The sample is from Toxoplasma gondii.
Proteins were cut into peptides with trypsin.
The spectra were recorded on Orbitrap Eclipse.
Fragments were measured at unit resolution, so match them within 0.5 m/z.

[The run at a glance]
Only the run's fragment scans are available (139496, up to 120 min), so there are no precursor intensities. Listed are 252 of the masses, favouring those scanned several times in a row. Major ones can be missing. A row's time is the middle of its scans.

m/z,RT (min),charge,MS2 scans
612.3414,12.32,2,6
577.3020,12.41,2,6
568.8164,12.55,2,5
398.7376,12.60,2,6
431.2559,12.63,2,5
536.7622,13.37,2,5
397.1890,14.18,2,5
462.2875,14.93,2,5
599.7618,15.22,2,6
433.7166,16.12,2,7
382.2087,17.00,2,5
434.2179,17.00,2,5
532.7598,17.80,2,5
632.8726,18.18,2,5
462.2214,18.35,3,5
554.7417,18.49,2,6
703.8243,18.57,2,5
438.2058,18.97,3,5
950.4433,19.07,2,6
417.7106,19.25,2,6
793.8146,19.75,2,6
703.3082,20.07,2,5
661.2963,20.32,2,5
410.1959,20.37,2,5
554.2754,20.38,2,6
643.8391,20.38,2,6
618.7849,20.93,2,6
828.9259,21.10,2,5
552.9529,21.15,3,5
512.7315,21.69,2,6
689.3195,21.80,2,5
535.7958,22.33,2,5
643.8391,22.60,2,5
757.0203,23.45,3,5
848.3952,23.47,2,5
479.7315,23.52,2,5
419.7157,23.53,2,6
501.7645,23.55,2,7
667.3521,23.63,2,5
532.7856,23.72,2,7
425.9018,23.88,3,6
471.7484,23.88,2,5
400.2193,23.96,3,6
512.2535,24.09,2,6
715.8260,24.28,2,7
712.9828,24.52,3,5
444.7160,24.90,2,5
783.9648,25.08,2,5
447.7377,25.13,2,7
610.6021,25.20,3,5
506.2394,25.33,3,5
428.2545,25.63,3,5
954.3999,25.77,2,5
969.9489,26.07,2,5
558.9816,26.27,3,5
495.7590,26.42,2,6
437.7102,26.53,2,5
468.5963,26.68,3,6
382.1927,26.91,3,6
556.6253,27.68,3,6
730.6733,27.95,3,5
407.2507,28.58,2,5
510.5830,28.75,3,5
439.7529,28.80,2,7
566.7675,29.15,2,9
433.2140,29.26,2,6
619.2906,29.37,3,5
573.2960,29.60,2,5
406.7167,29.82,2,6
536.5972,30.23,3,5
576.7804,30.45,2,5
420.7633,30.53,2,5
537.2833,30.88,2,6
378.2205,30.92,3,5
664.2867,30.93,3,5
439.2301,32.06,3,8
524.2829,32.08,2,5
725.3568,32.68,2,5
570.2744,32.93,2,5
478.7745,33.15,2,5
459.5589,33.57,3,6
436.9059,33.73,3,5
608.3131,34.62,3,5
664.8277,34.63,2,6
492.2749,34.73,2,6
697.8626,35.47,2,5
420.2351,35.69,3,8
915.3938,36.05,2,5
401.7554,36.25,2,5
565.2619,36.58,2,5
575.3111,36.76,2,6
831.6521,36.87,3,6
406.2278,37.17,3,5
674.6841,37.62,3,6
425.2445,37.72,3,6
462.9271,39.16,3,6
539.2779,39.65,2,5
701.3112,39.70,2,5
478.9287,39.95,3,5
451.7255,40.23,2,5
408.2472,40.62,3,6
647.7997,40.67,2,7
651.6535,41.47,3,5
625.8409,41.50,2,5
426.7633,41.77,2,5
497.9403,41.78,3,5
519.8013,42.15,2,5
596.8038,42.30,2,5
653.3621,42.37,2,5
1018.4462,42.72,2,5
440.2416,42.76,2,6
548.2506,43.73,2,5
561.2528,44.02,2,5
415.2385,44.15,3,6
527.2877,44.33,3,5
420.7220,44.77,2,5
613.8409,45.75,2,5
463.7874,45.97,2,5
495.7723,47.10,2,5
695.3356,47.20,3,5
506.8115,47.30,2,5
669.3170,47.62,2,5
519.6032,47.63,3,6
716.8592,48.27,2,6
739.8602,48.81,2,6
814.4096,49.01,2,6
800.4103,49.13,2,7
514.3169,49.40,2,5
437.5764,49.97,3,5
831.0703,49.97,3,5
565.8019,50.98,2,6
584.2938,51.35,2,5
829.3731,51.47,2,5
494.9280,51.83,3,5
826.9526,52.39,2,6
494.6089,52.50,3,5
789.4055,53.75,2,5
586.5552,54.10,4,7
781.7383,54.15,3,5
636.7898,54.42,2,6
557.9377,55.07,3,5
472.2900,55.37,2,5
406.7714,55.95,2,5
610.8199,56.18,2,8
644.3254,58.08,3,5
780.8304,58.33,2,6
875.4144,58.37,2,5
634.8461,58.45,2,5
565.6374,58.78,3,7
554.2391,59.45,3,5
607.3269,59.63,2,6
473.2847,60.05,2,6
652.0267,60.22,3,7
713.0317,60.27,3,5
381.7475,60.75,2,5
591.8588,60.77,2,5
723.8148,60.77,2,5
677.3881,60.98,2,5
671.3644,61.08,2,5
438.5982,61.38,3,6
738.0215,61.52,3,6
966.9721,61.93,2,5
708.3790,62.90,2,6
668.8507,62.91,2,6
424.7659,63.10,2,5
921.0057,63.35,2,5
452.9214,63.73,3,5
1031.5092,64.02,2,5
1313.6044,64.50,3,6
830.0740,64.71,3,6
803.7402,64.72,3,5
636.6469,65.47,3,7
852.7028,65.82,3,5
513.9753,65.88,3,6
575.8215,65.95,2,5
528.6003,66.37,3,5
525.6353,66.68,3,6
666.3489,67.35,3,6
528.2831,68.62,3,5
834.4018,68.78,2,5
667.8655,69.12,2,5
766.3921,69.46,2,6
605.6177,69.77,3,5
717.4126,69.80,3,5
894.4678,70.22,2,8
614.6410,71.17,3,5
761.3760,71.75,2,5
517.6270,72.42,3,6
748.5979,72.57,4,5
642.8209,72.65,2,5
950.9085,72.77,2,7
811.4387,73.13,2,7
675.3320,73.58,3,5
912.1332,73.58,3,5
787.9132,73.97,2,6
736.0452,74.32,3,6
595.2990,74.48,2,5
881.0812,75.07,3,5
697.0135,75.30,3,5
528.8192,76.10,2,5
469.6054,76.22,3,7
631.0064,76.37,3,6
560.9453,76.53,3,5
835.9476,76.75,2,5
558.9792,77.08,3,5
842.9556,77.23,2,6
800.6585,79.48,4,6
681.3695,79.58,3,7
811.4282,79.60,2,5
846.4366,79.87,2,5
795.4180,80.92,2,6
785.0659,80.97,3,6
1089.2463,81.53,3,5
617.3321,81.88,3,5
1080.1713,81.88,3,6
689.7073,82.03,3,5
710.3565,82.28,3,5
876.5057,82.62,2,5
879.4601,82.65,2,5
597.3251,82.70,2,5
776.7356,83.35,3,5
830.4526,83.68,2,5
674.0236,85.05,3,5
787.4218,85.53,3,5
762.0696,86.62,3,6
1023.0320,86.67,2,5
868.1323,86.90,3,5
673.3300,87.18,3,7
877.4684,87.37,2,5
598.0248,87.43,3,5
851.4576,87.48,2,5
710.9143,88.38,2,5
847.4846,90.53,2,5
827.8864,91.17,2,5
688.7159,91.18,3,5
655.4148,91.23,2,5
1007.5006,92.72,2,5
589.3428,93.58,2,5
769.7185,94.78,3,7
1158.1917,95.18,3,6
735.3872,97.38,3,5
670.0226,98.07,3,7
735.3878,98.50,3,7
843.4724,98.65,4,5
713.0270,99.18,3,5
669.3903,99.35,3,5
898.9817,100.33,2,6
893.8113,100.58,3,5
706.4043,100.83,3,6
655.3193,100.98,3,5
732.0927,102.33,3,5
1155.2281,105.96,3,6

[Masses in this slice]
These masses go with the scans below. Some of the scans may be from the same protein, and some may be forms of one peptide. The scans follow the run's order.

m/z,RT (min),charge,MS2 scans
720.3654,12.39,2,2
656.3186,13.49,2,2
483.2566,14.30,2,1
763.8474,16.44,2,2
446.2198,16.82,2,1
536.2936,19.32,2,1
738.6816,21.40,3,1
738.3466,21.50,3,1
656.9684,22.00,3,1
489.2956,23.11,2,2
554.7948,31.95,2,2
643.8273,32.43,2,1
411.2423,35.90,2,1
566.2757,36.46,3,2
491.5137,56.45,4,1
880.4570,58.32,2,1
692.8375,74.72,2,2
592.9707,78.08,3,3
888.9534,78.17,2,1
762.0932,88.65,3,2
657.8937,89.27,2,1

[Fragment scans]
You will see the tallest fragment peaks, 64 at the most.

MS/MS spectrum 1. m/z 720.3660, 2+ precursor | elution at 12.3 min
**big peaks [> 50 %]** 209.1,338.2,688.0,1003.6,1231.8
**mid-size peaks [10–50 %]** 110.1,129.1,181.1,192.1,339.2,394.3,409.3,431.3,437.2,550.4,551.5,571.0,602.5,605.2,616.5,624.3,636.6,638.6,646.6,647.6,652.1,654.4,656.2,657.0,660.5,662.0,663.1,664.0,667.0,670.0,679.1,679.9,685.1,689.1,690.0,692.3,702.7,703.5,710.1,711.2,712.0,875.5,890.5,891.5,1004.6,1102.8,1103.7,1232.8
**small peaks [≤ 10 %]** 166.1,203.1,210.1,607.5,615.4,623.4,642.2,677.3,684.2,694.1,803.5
ID: AHEVLSNEEQRK (99%)
Source protein: Thioredoxin domain-containing protein (TGME49_204480, S8F2N8)
Annotation:
| m/z | ion |
|---|---|
| 431.3 | y3 +QRK |
| 803.5 | y6 +NEE |
| 890.5 | y7 +S |
| 1003.6 | y8 +L |
| 1102.8 | y9 +V |
| 1231.8 | y10 +E |
| 616.5 | y10++ |
| 685.1 | y11++ +H |
| 209.1 | b2 +AH |
| 338.2 | b3 +E |
| 437.2 | b4 +V |
| 550.4 | b5 +L |
| 129.1 | y1-H2O |
| 181.1 | a2 |
| 409.3 | a4 |
| 110.1 | H immonium |
| 891.5 | y7 M+1 |
| 1004.6 | y8 M+1 |
| 1103.7 | y9 M+1 |
| 1232.8 | y10 M+1 |

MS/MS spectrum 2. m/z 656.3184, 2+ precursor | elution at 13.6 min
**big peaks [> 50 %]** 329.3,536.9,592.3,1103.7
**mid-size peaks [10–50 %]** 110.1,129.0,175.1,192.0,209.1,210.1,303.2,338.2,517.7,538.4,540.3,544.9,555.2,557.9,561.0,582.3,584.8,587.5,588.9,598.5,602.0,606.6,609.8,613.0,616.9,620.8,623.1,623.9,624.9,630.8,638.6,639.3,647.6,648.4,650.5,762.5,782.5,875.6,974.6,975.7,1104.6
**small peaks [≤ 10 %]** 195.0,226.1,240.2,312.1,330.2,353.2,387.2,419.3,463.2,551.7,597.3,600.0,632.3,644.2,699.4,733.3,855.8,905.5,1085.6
Compared with scan 1, the neutral mass is about 128.10 Da lighter. The peaks in common include scan 1's b2 and b3. Moved by the same mass: scan 1's y3 to 303.2 (y2 here), y7 to 762.5 (y6 here), y8 to 875.6 (y7 here), y9 to 974.6 (y8 here), y10 to 1103.7 (y9 here).
ID: AHEVLSNEEQR (99%)
Source protein: Thioredoxin domain-containing protein (TGME49_204480, S8F2N8)
Annotation:
| m/z | ion |
|---|---|
| 175.1 | y1 +R |
| 303.2 | y2 +Q |
| 762.5 | y6 |
| 875.6 | y7 +L |
| 974.6 | y8 +V |
| 1103.7 | y9 +E |
| 620.8 | y10++ +H |
| 209.1 | b2 +AH |
| 338.2 | b3 +E |
| 329.3 | y5-H2O++ |
| 1085.6 | y9-H2O |
| 419.3 | b4-H2O |
| 733.3 | b7-H2O |
| 647.6 | precursor-H2O++ |
| 110.1 | H immonium |
| 975.7 | y8 M+1 |
| 1104.6 | y9 M+1 |

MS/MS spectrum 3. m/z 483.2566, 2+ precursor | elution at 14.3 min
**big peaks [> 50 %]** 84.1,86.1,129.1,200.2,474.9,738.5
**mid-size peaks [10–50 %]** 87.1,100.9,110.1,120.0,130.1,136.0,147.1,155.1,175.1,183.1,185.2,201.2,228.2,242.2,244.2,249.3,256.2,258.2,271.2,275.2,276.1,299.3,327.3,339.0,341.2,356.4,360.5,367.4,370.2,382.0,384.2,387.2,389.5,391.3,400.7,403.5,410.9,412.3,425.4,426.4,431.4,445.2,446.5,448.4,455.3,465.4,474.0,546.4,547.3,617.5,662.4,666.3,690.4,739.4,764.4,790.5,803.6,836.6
ID: unknown

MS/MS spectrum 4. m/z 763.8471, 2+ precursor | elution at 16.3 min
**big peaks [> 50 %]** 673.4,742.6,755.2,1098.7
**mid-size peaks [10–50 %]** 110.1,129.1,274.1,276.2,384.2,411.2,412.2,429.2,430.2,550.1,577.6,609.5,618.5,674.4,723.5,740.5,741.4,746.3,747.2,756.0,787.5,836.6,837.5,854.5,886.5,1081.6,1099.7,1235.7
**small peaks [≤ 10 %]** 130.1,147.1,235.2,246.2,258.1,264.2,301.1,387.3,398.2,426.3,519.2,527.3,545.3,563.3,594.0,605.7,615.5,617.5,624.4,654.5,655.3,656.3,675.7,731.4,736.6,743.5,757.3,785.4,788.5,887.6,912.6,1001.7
ID: QYHPDVNPGNEEK (99%)
Source protein: Thioredoxin domain-containing protein (TGME49_204480, S8F2N8)
Annotation:
| m/z | ion |
|---|---|
| 147.1 | y1 +K |
| 276.2 | y2 +E |
| 519.2 | y4 +NE |
| 673.4 | y6 +PG |
| 787.5 | y7 +N |
| 886.5 | y8 +V |
| 1001.7 | y9 +D |
| 1098.7 | y10 +P |
| 550.1 | y10++ |
| 1235.7 | y11 +H |
| 618.5 | y11++ |
| 429.2 | b3 +QYH |
| 740.5 | b6 +PDV |
| 854.5 | b7 +N |
| 129.1 | y1-H2O |
| 387.3 | y3-H2O |
| 655.3 | y6-H2O |
| 656.3 | y6-NH3 |
| 1081.6 | y10-NH3 |
| 609.5 | y11-H2O++ |
| 274.1 | b2-H2O |
| 411.2 | b3-H2O |
| 624.4 | b5-NH3 |
| 723.5 | b6-NH3 |
| 837.5 | b7-NH3 |
| 264.2 | a2 |
| 755.2 | precursor-H2O++ |
| 110.1 | H immonium |
| 430.2 | b3 M+1 |
| 674.4 | y6 M+1 |
| 788.5 | y7 M+1 |
| 887.6 | y8 M+1 |
| 1099.7 | y10 M+1 |

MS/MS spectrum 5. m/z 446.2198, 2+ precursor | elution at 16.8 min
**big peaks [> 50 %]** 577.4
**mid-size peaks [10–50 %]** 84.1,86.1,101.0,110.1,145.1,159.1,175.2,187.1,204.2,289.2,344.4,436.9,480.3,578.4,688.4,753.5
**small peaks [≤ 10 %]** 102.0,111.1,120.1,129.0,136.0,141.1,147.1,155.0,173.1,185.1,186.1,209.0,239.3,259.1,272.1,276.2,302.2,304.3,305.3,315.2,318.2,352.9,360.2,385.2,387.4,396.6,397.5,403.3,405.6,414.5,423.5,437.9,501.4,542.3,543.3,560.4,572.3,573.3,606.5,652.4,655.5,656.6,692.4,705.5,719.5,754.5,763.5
ID: DAQPGFTR (99%)
Source protein: Thioredoxin domain-containing protein (TGME49_204480, S8F2N8)
Annotation:
| m/z | ion |
|---|---|
| 175.2 | y1 +R |
| 276.2 | y2 +T |
| 480.3 | y4 +GF |
| 577.4 | y5 +P |
| 289.2 | y5++ |
| 705.5 | y6 +Q |
| 187.1 | b2 +DA |
| 315.2 | b3 +Q |
| 259.1 | y2-NH3 |
| 560.4 | y5-NH3 |
| 688.4 | y6-NH3 |
| 344.4 | y6-H2O++ |
| 159.1 | a2 |
| 120.1 | F immonium |
| 578.4 | y5 M+1 |

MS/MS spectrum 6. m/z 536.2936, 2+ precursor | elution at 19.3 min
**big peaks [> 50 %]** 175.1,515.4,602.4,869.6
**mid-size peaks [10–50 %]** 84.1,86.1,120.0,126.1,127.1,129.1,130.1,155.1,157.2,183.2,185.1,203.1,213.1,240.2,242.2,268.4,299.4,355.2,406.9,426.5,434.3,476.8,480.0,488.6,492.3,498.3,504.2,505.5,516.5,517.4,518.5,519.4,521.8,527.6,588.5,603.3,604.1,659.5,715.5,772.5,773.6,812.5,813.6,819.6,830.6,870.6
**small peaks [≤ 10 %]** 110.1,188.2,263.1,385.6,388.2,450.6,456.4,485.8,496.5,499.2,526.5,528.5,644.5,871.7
ID: TTGPLSPATAR (99%)
Source protein: 60 kDa inner membrane protein (TGRH88_051670, A0A7J6JW31)
Annotation:
| m/z | ion |
|---|---|
| 515.4 | y5 |
| 602.4 | y6 +S |
| 715.5 | y7 +L |
| 812.5 | y8 +P |
| 406.9 | y8++ |
| 869.6 | y9 +G |
| 485.8 | y10++ +T |
| 203.1 | b2 +TT |
| 157.2 | y1-H2O |
| 185.1 | b2-H2O |
| 242.2 | b3-H2O |
| 175.1 | y1 or a2 |
| 527.6 | precursor-H2O++ |
| 86.1 | L/I immonium |
| 516.5 | y5 M+1 |
| 603.3 | y6 M+1 |
| 813.6 | y8 M+1 |
| 870.6 | y9 M+1 |

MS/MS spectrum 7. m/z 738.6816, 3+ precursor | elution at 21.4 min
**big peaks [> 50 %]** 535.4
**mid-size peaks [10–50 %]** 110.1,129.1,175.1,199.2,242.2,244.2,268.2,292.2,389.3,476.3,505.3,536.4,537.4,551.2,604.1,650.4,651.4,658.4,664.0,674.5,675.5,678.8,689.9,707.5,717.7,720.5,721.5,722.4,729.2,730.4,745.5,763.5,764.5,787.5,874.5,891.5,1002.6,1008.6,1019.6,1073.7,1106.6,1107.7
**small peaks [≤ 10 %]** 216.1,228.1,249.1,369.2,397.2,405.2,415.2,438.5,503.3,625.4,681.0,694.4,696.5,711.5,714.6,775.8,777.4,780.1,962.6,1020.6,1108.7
ID: SATM[Oxidation]SQSAGGGGVSGAQLDPGHPK isolated at M+1 (90%)
Source protein: Rhoptry protein, putative (TGME49_315940, S8EQK5)
Annotation:
| m/z | ion |
|---|---|
| 244.2 | y2 +PK |
| 535.4 | y5 +PGH |
| 268.2 | y5++ |
| 650.4 | y6 +D |
| 763.5 | y7 +L |
| 891.5 | y8 +Q |
| 962.6 | y9 +A |
| 1019.6 | y10 +G |
| 1106.6 | y11 +S |
| 717.7 | y16++ |
| 129.1 | y1-H2O |
| 874.5 | y8-NH3 |
| 1002.6 | y10-NH3 |
| 242.2 | b3-H2O |
| 110.1 | H immonium |
| 536.4 | y5 M+1 |
| 651.4 | y6 M+1 |
| 764.5 | y7 M+1 |
| 1020.6 | y10 M+1 |
| 1107.7 | y11 M+1 |

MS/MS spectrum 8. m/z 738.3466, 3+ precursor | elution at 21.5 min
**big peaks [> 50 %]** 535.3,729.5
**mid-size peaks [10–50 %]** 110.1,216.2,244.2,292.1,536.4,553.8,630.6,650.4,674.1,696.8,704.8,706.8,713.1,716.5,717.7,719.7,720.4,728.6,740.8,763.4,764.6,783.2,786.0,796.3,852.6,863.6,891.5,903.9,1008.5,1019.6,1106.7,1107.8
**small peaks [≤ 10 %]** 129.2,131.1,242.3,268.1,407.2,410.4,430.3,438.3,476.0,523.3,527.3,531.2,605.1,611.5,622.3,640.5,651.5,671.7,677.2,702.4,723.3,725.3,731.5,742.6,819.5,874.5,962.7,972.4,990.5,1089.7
ID: SATM[Oxidation]SQSAGGGGVSGAQLDPGHPK (99%)
Source protein: Rhoptry protein, putative (TGME49_315940, S8EQK5)
Annotation:
| m/z | ion |
|---|---|
| 244.2 | y2 +PK |
| 438.3 | y4 +GH |
| 535.3 | y5 +P |
| 268.1 | y5++ |
| 650.4 | y6 +D |
| 763.4 | y7 +L |
| 891.5 | y8 +Q |
| 962.7 | y9 +A |
| 1019.6 | y10 +G |
| 1106.7 | y11 +S |
| 717.7 | y16++ |
| 903.9 | y20++ |
| 407.2 | b4 |
| 622.3 | b6 +SQ |
| 1008.5 | b12 |
| 874.5 | y8-NH3 |
| 242.3 | b3-H2O |
| 990.5 | b12-H2O |
| 131.1 | a2 |
| 110.1 | H immonium |
| 536.4 | y5 M+1 |
| 651.5 | y6 M+1 |
| 764.6 | y7 M+1 |
| 1107.8 | y11 M+1 |

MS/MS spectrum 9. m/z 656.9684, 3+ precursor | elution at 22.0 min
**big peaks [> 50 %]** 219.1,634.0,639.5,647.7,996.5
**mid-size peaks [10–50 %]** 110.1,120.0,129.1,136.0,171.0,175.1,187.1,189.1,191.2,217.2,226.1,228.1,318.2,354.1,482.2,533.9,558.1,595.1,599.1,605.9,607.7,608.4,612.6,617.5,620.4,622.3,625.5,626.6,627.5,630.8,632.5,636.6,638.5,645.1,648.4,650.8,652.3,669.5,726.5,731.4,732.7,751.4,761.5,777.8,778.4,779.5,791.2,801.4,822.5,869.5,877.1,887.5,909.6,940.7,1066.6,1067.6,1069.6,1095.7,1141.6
ID: SETAENASLPTHPQDSER (99%)
Source protein: Rhoptry protein, putative (TGME49_315940, S8EQK5)
Annotation:
| m/z | ion |
|---|---|
| 175.1 | y1 +R |
| 731.4 | y6 |
| 1066.6 | y9 +PTH |
| 533.9 | y9++ |
| 634.0 | y11++ +SL |
| 669.5 | y12++ +A |
| 726.5 | y13++ +N |
| 791.2 | y14++ +E |
| 877.1 | y16++ +TA |
| 217.2 | b2 +SE |
| 318.2 | b3 +T |
| 632.5 | b6 +AEN |
| 732.7 | b14++ |
| 189.1 | a2 |
| 110.1 | H immonium |

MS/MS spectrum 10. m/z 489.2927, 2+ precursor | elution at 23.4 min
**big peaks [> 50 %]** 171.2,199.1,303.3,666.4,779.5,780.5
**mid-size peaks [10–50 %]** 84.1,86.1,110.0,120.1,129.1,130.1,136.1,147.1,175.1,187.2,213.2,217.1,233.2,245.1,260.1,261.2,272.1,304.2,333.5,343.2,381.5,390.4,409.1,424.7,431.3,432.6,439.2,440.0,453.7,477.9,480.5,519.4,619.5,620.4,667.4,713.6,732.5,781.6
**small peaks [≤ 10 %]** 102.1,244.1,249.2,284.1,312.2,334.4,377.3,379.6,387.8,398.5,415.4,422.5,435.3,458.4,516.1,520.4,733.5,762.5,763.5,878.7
ID: VVLFTDKR (99%)
Source protein: Thioredoxin domain-containing protein (TGME49_204480, S8F2N8)
Annotation:
| m/z | ion |
|---|---|
| 175.1 | y1 +R |
| 303.3 | y2 +K |
| 519.4 | y4 +TD |
| 666.4 | y5 +F |
| 779.5 | y6 +L |
| 390.4 | y6++ |
| 878.7 | y7 +V |
| 440.0 | y7++ |
| 199.1 | b2 +VV |
| 312.2 | b3 +L |
| 171.2 | a2 |
| 480.5 | precursor-H2O++ |
| 86.1 | L/I immonium |
| 120.1 | F immonium |
| 520.4 | y4 M+1 |
| 667.4 | y5 M+1 |

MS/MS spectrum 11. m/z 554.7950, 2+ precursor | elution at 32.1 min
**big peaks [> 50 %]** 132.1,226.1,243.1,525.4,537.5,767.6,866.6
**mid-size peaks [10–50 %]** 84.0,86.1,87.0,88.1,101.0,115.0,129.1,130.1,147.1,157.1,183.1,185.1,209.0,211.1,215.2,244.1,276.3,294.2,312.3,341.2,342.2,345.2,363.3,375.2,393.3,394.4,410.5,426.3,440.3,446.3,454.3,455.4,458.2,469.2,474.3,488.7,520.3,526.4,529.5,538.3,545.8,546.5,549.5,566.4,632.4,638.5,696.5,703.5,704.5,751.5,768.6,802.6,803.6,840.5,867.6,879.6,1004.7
ID: NQVAM[Oxidation]GVVFK (99%)
Source protein: Thioredoxin domain-containing protein (TGME49_204480, S8F2N8)
Annotation:
| m/z | ion |
|---|---|
| 147.1 | y1 +K |
| 294.2 | y2 +F |
| 393.3 | y3 +V |
| 549.5 | y5 +GV |
| 696.5 | y6 +M[Oxidation] |
| 767.6 | y7 +A |
| 866.6 | y8 +V |
| 243.1 | b2 +NQ |
| 342.2 | b3 +V |
| 129.1 | y1-H2O |
| 276.3 | y2-H2O |
| 474.3 | y4-H2O |
| 226.1 | b2-NH3 |
| 87.0 | a1 |
| 215.2 | a2 |
| 545.8 | precursor-H2O++ |
| 768.6 | y7 M+1 |
| 867.6 | y8 M+1 |

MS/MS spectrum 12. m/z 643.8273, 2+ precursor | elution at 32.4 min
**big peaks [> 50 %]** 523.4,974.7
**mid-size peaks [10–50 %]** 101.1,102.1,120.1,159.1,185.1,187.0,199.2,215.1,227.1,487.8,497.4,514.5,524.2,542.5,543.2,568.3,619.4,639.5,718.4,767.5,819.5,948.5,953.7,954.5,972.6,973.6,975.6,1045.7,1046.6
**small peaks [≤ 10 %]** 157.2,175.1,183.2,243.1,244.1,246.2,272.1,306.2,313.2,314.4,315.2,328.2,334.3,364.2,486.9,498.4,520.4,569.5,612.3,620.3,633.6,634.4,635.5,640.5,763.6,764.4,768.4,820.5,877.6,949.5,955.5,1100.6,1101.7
ID: SVFGEQAAPQPR (99%)
Source protein: 60 kDa inner membrane protein (TGRH88_051670, A0A7J6JW31)
Annotation:
| m/z | ion |
|---|---|
| 175.1 | y1 +R |
| 272.1 | y2 +P |
| 497.4 | y4 +PQ |
| 568.3 | y5 +A |
| 639.5 | y6 +A |
| 767.5 | y7 +Q |
| 953.7 | y9 +GE |
| 1100.6 | y10 +F |
| 187.0 | b2 +SV |
| 334.3 | b3 +F |
| 520.4 | b5 +GE |
| 157.2 | y1-H2O |
| 159.1 | a2 |
| 306.2 | a3 |
| 120.1 | F immonium |
| 498.4 | y4 M+1 |
| 569.5 | y5 M+1 |
| 640.5 | y6 M+1 |
| 768.4 | y7 M+1 |

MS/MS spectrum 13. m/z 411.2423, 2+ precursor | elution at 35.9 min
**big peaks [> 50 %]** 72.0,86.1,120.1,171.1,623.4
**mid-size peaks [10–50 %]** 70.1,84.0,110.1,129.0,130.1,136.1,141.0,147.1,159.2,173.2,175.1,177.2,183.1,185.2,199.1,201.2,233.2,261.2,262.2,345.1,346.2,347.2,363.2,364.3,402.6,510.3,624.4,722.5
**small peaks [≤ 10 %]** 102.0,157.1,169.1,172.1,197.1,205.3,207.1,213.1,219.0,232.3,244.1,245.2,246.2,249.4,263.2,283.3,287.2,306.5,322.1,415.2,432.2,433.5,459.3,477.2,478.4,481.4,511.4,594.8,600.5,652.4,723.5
Against scan 10, the neutral mass is about 156.10 Da lighter. The peaks in common include that scan's b2. Shifted by that mass: scan 10's y2 to 147.1 (y1 here), y4 to 363.2 (y3 here), y5 to 510.3 (y4 here), y6 to 623.4 (y5 here), y7 to 722.5 (y6 here).
ID: VVLFTDK (99%)
Source protein: Thioredoxin domain-containing protein (TGME49_204480, S8F2N8)
Annotation:
| m/z | ion |
|---|---|
| 147.1 | y1 +K |
| 262.2 | y2 +D |
| 363.2 | y3 +T |
| 510.3 | y4 +F |
| 623.4 | y5 +L |
| 722.5 | y6 +V |
| 199.1 | b2 +VV |
| 459.3 | b4 +LF |
| 129.0 | y1-H2O |
| 171.1 | a2 |
| 86.1 | L/I immonium |
| 120.1 | F immonium |
| 511.4 | y4 M+1 |
| 624.4 | y5 M+1 |
| 723.5 | y6 M+1 |

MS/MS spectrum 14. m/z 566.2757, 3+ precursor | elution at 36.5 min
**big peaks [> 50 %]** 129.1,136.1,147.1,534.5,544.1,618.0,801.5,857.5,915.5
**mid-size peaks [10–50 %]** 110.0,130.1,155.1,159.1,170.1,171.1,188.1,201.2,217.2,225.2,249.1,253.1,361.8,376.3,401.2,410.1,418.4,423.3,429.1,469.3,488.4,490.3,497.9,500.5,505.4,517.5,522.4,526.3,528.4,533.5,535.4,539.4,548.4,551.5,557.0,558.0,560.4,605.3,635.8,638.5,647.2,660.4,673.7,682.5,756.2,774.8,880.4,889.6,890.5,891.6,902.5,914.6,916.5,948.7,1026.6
ID: none found

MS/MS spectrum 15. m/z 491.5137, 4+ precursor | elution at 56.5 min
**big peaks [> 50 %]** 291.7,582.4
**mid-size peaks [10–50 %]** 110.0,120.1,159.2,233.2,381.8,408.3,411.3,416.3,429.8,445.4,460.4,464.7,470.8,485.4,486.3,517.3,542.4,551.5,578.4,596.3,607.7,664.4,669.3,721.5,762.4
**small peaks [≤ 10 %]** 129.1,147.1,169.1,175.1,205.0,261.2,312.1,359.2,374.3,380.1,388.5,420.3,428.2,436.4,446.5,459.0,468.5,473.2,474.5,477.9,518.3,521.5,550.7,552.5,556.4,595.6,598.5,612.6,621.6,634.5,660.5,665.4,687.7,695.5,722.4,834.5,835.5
ID: YELLDVEGRLAPM[Oxidation]TAIR (90%)
Source protein: Rhoptry kinase family protein ROP25 (ROP25, S8GEC6)
Annotation:
| m/z | ion |
|---|---|
| 175.1 | y1 +R |
| 359.2 | y3 +AI |
| 551.5 | y10++ |
| 634.5 | b5 |
| 460.4 | y4 or b8++ |
| 607.7 | y5 or y11-NH3++ |

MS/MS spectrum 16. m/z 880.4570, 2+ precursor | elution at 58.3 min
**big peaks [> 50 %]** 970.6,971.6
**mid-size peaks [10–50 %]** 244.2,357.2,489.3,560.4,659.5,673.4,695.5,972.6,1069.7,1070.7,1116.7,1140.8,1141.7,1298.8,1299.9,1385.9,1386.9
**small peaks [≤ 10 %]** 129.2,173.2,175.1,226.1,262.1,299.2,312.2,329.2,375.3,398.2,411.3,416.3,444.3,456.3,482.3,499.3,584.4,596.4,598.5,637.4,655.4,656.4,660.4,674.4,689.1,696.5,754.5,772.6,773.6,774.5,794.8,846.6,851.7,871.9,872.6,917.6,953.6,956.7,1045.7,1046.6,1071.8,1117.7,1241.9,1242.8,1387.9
ID: SSSISGTAVPVDVANVEK (99%)
Source protein: 60 kDa inner membrane protein (TGRH88_051670, A0A7J6JW31)
Annotation:
| m/z | ion |
|---|---|
| 489.3 | y4 |
| 560.4 | y5 +A |
| 659.5 | y6 +V |
| 774.5 | y7 +D |
| 970.6 | y9 +PV |
| 1069.7 | y10 +V |
| 1140.8 | y11 +A |
| 1241.9 | y12 +T |
| 1298.8 | y13 +G |
| 1385.9 | y14 +S |
| 175.1 | b2 +SS |
| 262.1 | b3 +S |
| 129.2 | y1-H2O |
| 953.6 | y9-NH3 |
| 244.2 | b3-H2O |
| 357.2 | b4-H2O |
| 444.3 | b5-H2O |
| 673.4 | b8-H2O |
| 772.6 | b9-H2O |
| 660.4 | y6 M+1 |
| 773.6 | b9-H2O M+1 |
| 971.6 | y9 M+1 |
| 1070.7 | y10 M+1 |
| 1242.8 | y12 M+1 |

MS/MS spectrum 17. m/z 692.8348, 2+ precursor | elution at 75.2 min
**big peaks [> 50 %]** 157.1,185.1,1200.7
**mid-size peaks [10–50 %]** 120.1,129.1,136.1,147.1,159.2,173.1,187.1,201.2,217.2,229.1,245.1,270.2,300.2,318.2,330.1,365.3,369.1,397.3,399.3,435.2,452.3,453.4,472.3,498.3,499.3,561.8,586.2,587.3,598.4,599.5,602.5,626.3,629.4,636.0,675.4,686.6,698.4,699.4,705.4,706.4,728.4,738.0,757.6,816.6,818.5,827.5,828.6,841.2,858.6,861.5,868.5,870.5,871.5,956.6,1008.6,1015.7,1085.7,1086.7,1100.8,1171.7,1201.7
ID: ALDEEEVFSFAK (99%)
Source protein: pyridoxal 5'-phosphate synthase (glutamine hydrolyzing) (TGME49_237140, S8G4N2)
Annotation:
| m/z | ion |
|---|---|
| 147.1 | y1 +K |
| 365.3 | y3 +FA |
| 452.3 | y4 +S |
| 599.5 | y5 +F |
| 698.4 | y6 +V |
| 827.5 | y7 +E |
| 956.6 | y8 +E |
| 1200.7 | y10 +DE |
| 185.1 | b2 +AL |
| 300.2 | b3 +D |
| 129.1 | y1-H2O |
| 201.2 | y2-NH3 |
| 157.1 | a2 |
| 120.1 | F immonium |
| 453.4 | y4 M+1 |
| 1201.7 | y10 M+1 |

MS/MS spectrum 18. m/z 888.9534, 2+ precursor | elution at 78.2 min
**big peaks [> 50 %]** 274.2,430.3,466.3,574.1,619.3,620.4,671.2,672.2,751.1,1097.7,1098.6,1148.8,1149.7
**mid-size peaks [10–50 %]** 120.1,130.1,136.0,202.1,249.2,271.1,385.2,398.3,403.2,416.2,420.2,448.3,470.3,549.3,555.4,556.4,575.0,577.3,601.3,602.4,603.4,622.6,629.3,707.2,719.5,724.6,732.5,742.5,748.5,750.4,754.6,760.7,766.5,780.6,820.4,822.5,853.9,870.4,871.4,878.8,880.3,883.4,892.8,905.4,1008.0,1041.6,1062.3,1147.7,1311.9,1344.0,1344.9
ID: EAQHYPTLLFFPADK (90%)
Source protein: Thioredoxin domain-containing protein (TGME49_204480, S8F2N8)
Annotation:
| m/z | ion |
|---|---|
| 430.3 | y4 |
| 577.3 | y5 +F |
| 724.6 | y6 +F |
| 1148.8 | y10 |
| 1311.9 | y11 +Y |
| 466.3 | b4 |
| 629.3 | b5 +Y |
| 130.1 | y1-NH3 |
| 448.3 | b4-H2O |
| 601.3 | a5 or b10++ |
| 880.3 | precursor-H2O++ |
| 120.1 | F immonium |
| 136.0 | Y immonium |
| 1149.7 | y10 M+1 |

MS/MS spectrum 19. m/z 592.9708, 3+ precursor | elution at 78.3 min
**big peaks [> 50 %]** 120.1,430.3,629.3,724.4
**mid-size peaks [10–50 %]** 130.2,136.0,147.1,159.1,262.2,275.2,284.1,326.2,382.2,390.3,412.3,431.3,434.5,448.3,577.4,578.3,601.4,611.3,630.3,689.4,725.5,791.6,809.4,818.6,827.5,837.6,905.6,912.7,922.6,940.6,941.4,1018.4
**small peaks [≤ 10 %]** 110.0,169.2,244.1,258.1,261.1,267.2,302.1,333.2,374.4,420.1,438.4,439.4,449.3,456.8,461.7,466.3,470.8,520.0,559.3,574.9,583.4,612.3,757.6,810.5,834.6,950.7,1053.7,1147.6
The same neutral mass as scan 18, in a different charge state and at about the same time. The peaks in common include that scan's b4, b5, y4, y5 and y6.
ID: EAQHYPTLLFFPADK (99%)
Source protein: Thioredoxin domain-containing protein (TGME49_204480, S8F2N8)
Annotation:
| m/z | ion |
|---|---|
| 147.1 | y1 +K |
| 262.2 | y2 +D |
| 333.2 | y3 +A |
| 430.3 | y4 +P |
| 577.4 | y5 +F |
| 724.4 | y6 +F |
| 837.6 | y7 +L |
| 950.7 | y8 +L |
| 574.9 | y10++ +PT |
| 466.3 | b4 |
| 629.3 | b5 +Y |
| 827.5 | b7 +PT |
| 940.6 | b8 +L |
| 470.8 | b8++ |
| 1053.7 | b9 +L |
| 130.2 | y1-NH3 |
| 244.1 | y2-H2O |
| 412.3 | y4-H2O |
| 559.3 | y5-H2O |
| 448.3 | b4-H2O |
| 611.3 | b5-H2O |
| 809.4 | b7-H2O |
| 438.4 | a4 |
| 120.1 | F immonium |
| 136.0 | Y immonium |
| 431.3 | y4 M+1 |
| 578.3 | y5 M+1 |
| 630.3 | b5 M+1 |
| 725.5 | y6 M+1 |
| 810.5 | b7-H2O M+1 |
| 941.4 | b8 M+1 |

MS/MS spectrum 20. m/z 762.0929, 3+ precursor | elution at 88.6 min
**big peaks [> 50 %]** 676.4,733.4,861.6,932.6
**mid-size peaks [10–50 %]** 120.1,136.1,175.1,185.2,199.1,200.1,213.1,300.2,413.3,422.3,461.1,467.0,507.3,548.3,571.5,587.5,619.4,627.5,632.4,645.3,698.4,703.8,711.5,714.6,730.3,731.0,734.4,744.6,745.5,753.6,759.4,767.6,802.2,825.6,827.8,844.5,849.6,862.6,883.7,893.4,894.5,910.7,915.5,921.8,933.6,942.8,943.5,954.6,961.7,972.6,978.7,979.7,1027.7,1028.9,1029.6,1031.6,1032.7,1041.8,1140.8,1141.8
ID: unassigned

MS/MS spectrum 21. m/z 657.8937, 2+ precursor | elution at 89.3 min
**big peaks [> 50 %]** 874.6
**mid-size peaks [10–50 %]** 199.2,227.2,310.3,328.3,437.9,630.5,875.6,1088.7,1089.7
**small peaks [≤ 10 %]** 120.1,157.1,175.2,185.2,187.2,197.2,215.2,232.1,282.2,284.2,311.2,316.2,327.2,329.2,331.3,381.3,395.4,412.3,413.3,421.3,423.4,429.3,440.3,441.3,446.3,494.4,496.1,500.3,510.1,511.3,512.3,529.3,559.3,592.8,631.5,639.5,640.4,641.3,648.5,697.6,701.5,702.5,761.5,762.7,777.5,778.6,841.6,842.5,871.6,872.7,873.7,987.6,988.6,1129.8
ID: LLTLPFAIAAER (99%)
Source protein: 60 kDa inner membrane protein (TGRH88_051670, A0A7J6JW31)
Annotation:
| m/z | ion |
|---|---|
| 175.2 | y1 +R |
| 446.3 | y4 +AAE |
| 559.3 | y5 +I |
| 630.5 | y6 +A |
| 777.5 | y7 +F |
| 874.6 | y8 +P |
| 437.9 | y8++ |
| 987.6 | y9 +L |
| 494.4 | y9++ |
| 1088.7 | y10 +T |
| 227.2 | b2 +LL |
| 328.3 | b3 +T |
| 157.1 | y1-H2O |
| 310.3 | b3-H2O |
| 423.4 | b4-H2O |
| 199.2 | a2 |
| 413.3 | a4 |
| 841.6 | a8 |
| 631.5 | y6 M+1 |
| 778.6 | y7 M+1 |
| 875.6 | y8 M+1 |
| 988.6 | y9 M+1 |
| 1089.7 | y10 M+1 |

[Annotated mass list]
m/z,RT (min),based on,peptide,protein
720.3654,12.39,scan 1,AHEVLSNEEQRK,Thioredoxin domain-containing protein (S8F2N8)
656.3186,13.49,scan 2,AHEVLSNEEQR,Thioredoxin domain-containing protein (S8F2N8)
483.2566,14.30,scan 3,no label,-
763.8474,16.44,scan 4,QYHPDVNPGNEEK,Thioredoxin domain-containing protein (S8F2N8)
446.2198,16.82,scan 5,DAQPGFTR,Thioredoxin domain-containing protein (S8F2N8)
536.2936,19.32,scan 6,TTGPLSPATAR,60 kDa inner membrane protein (A0A7J6JW31)
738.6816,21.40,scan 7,SATM[Oxidation]SQSAGGGGVSGAQLDPGHPK isolated at M+1,"Rhoptry protein, putative (S8EQK5)"
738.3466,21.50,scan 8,SATM[Oxidation]SQSAGGGGVSGAQLDPGHPK,"Rhoptry protein, putative (S8EQK5)"
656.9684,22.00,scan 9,SETAENASLPTHPQDSER,"Rhoptry protein, putative (S8EQK5)"
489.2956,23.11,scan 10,VVLFTDKR,Thioredoxin domain-containing protein (S8F2N8)
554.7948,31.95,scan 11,NQVAM[Oxidation]GVVFK,Thioredoxin domain-containing protein (S8F2N8)
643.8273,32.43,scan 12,SVFGEQAAPQPR,60 kDa inner membrane protein (A0A7J6JW31)
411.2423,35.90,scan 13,VVLFTDK,Thioredoxin domain-containing protein (S8F2N8)
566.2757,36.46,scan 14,no label,-
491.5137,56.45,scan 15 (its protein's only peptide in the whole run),YELLDVEGRLAPM[Oxidation]TAIR,ROP25 (rests on one peptide)
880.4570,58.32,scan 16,SSSISGTAVPVDVANVEK,60 kDa inner membrane protein (A0A7J6JW31)
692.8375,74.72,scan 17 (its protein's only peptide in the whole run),ALDEEEVFSFAK,pyridoxal 5'-phosphate synthase (glutamine hydrolyzing) (S8G4N2) (rests on one peptide)
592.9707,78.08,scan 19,EAQHYPTLLFFPADK,Thioredoxin domain-containing protein (S8F2N8)
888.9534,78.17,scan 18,EAQHYPTLLFFPADK,Thioredoxin domain-containing protein (S8F2N8)
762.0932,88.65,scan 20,no label,-
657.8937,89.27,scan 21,LLTLPFAIAAER,60 kDa inner membrane protein (A0A7J6JW31)

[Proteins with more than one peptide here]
- Scans 1, 2, 4, 5, 10, 11, 13, 18 and 19: 8 peptides of Thioredoxin domain-containing protein (TGME49_204480, S8F2N8). These scans cover residues 150-162, 169-180, 341-355, 404-411, 426-435 and 580-587 of its 659 residues.
- Scans 6, 12, 16 and 21: 4 peptides of 60 kDa inner membrane protein (TGRH88_051670, A0A7J6JW31). These scans cover residues 179-190, 256-273, 354-365 and 500-510 of its 657 residues.
- Scans 7, 8 and 9: 2 peptides of Rhoptry protein, putative (TGME49_315940, S8EQK5). These scans cover residues 297-320 and 740-757 of its 1063 residues.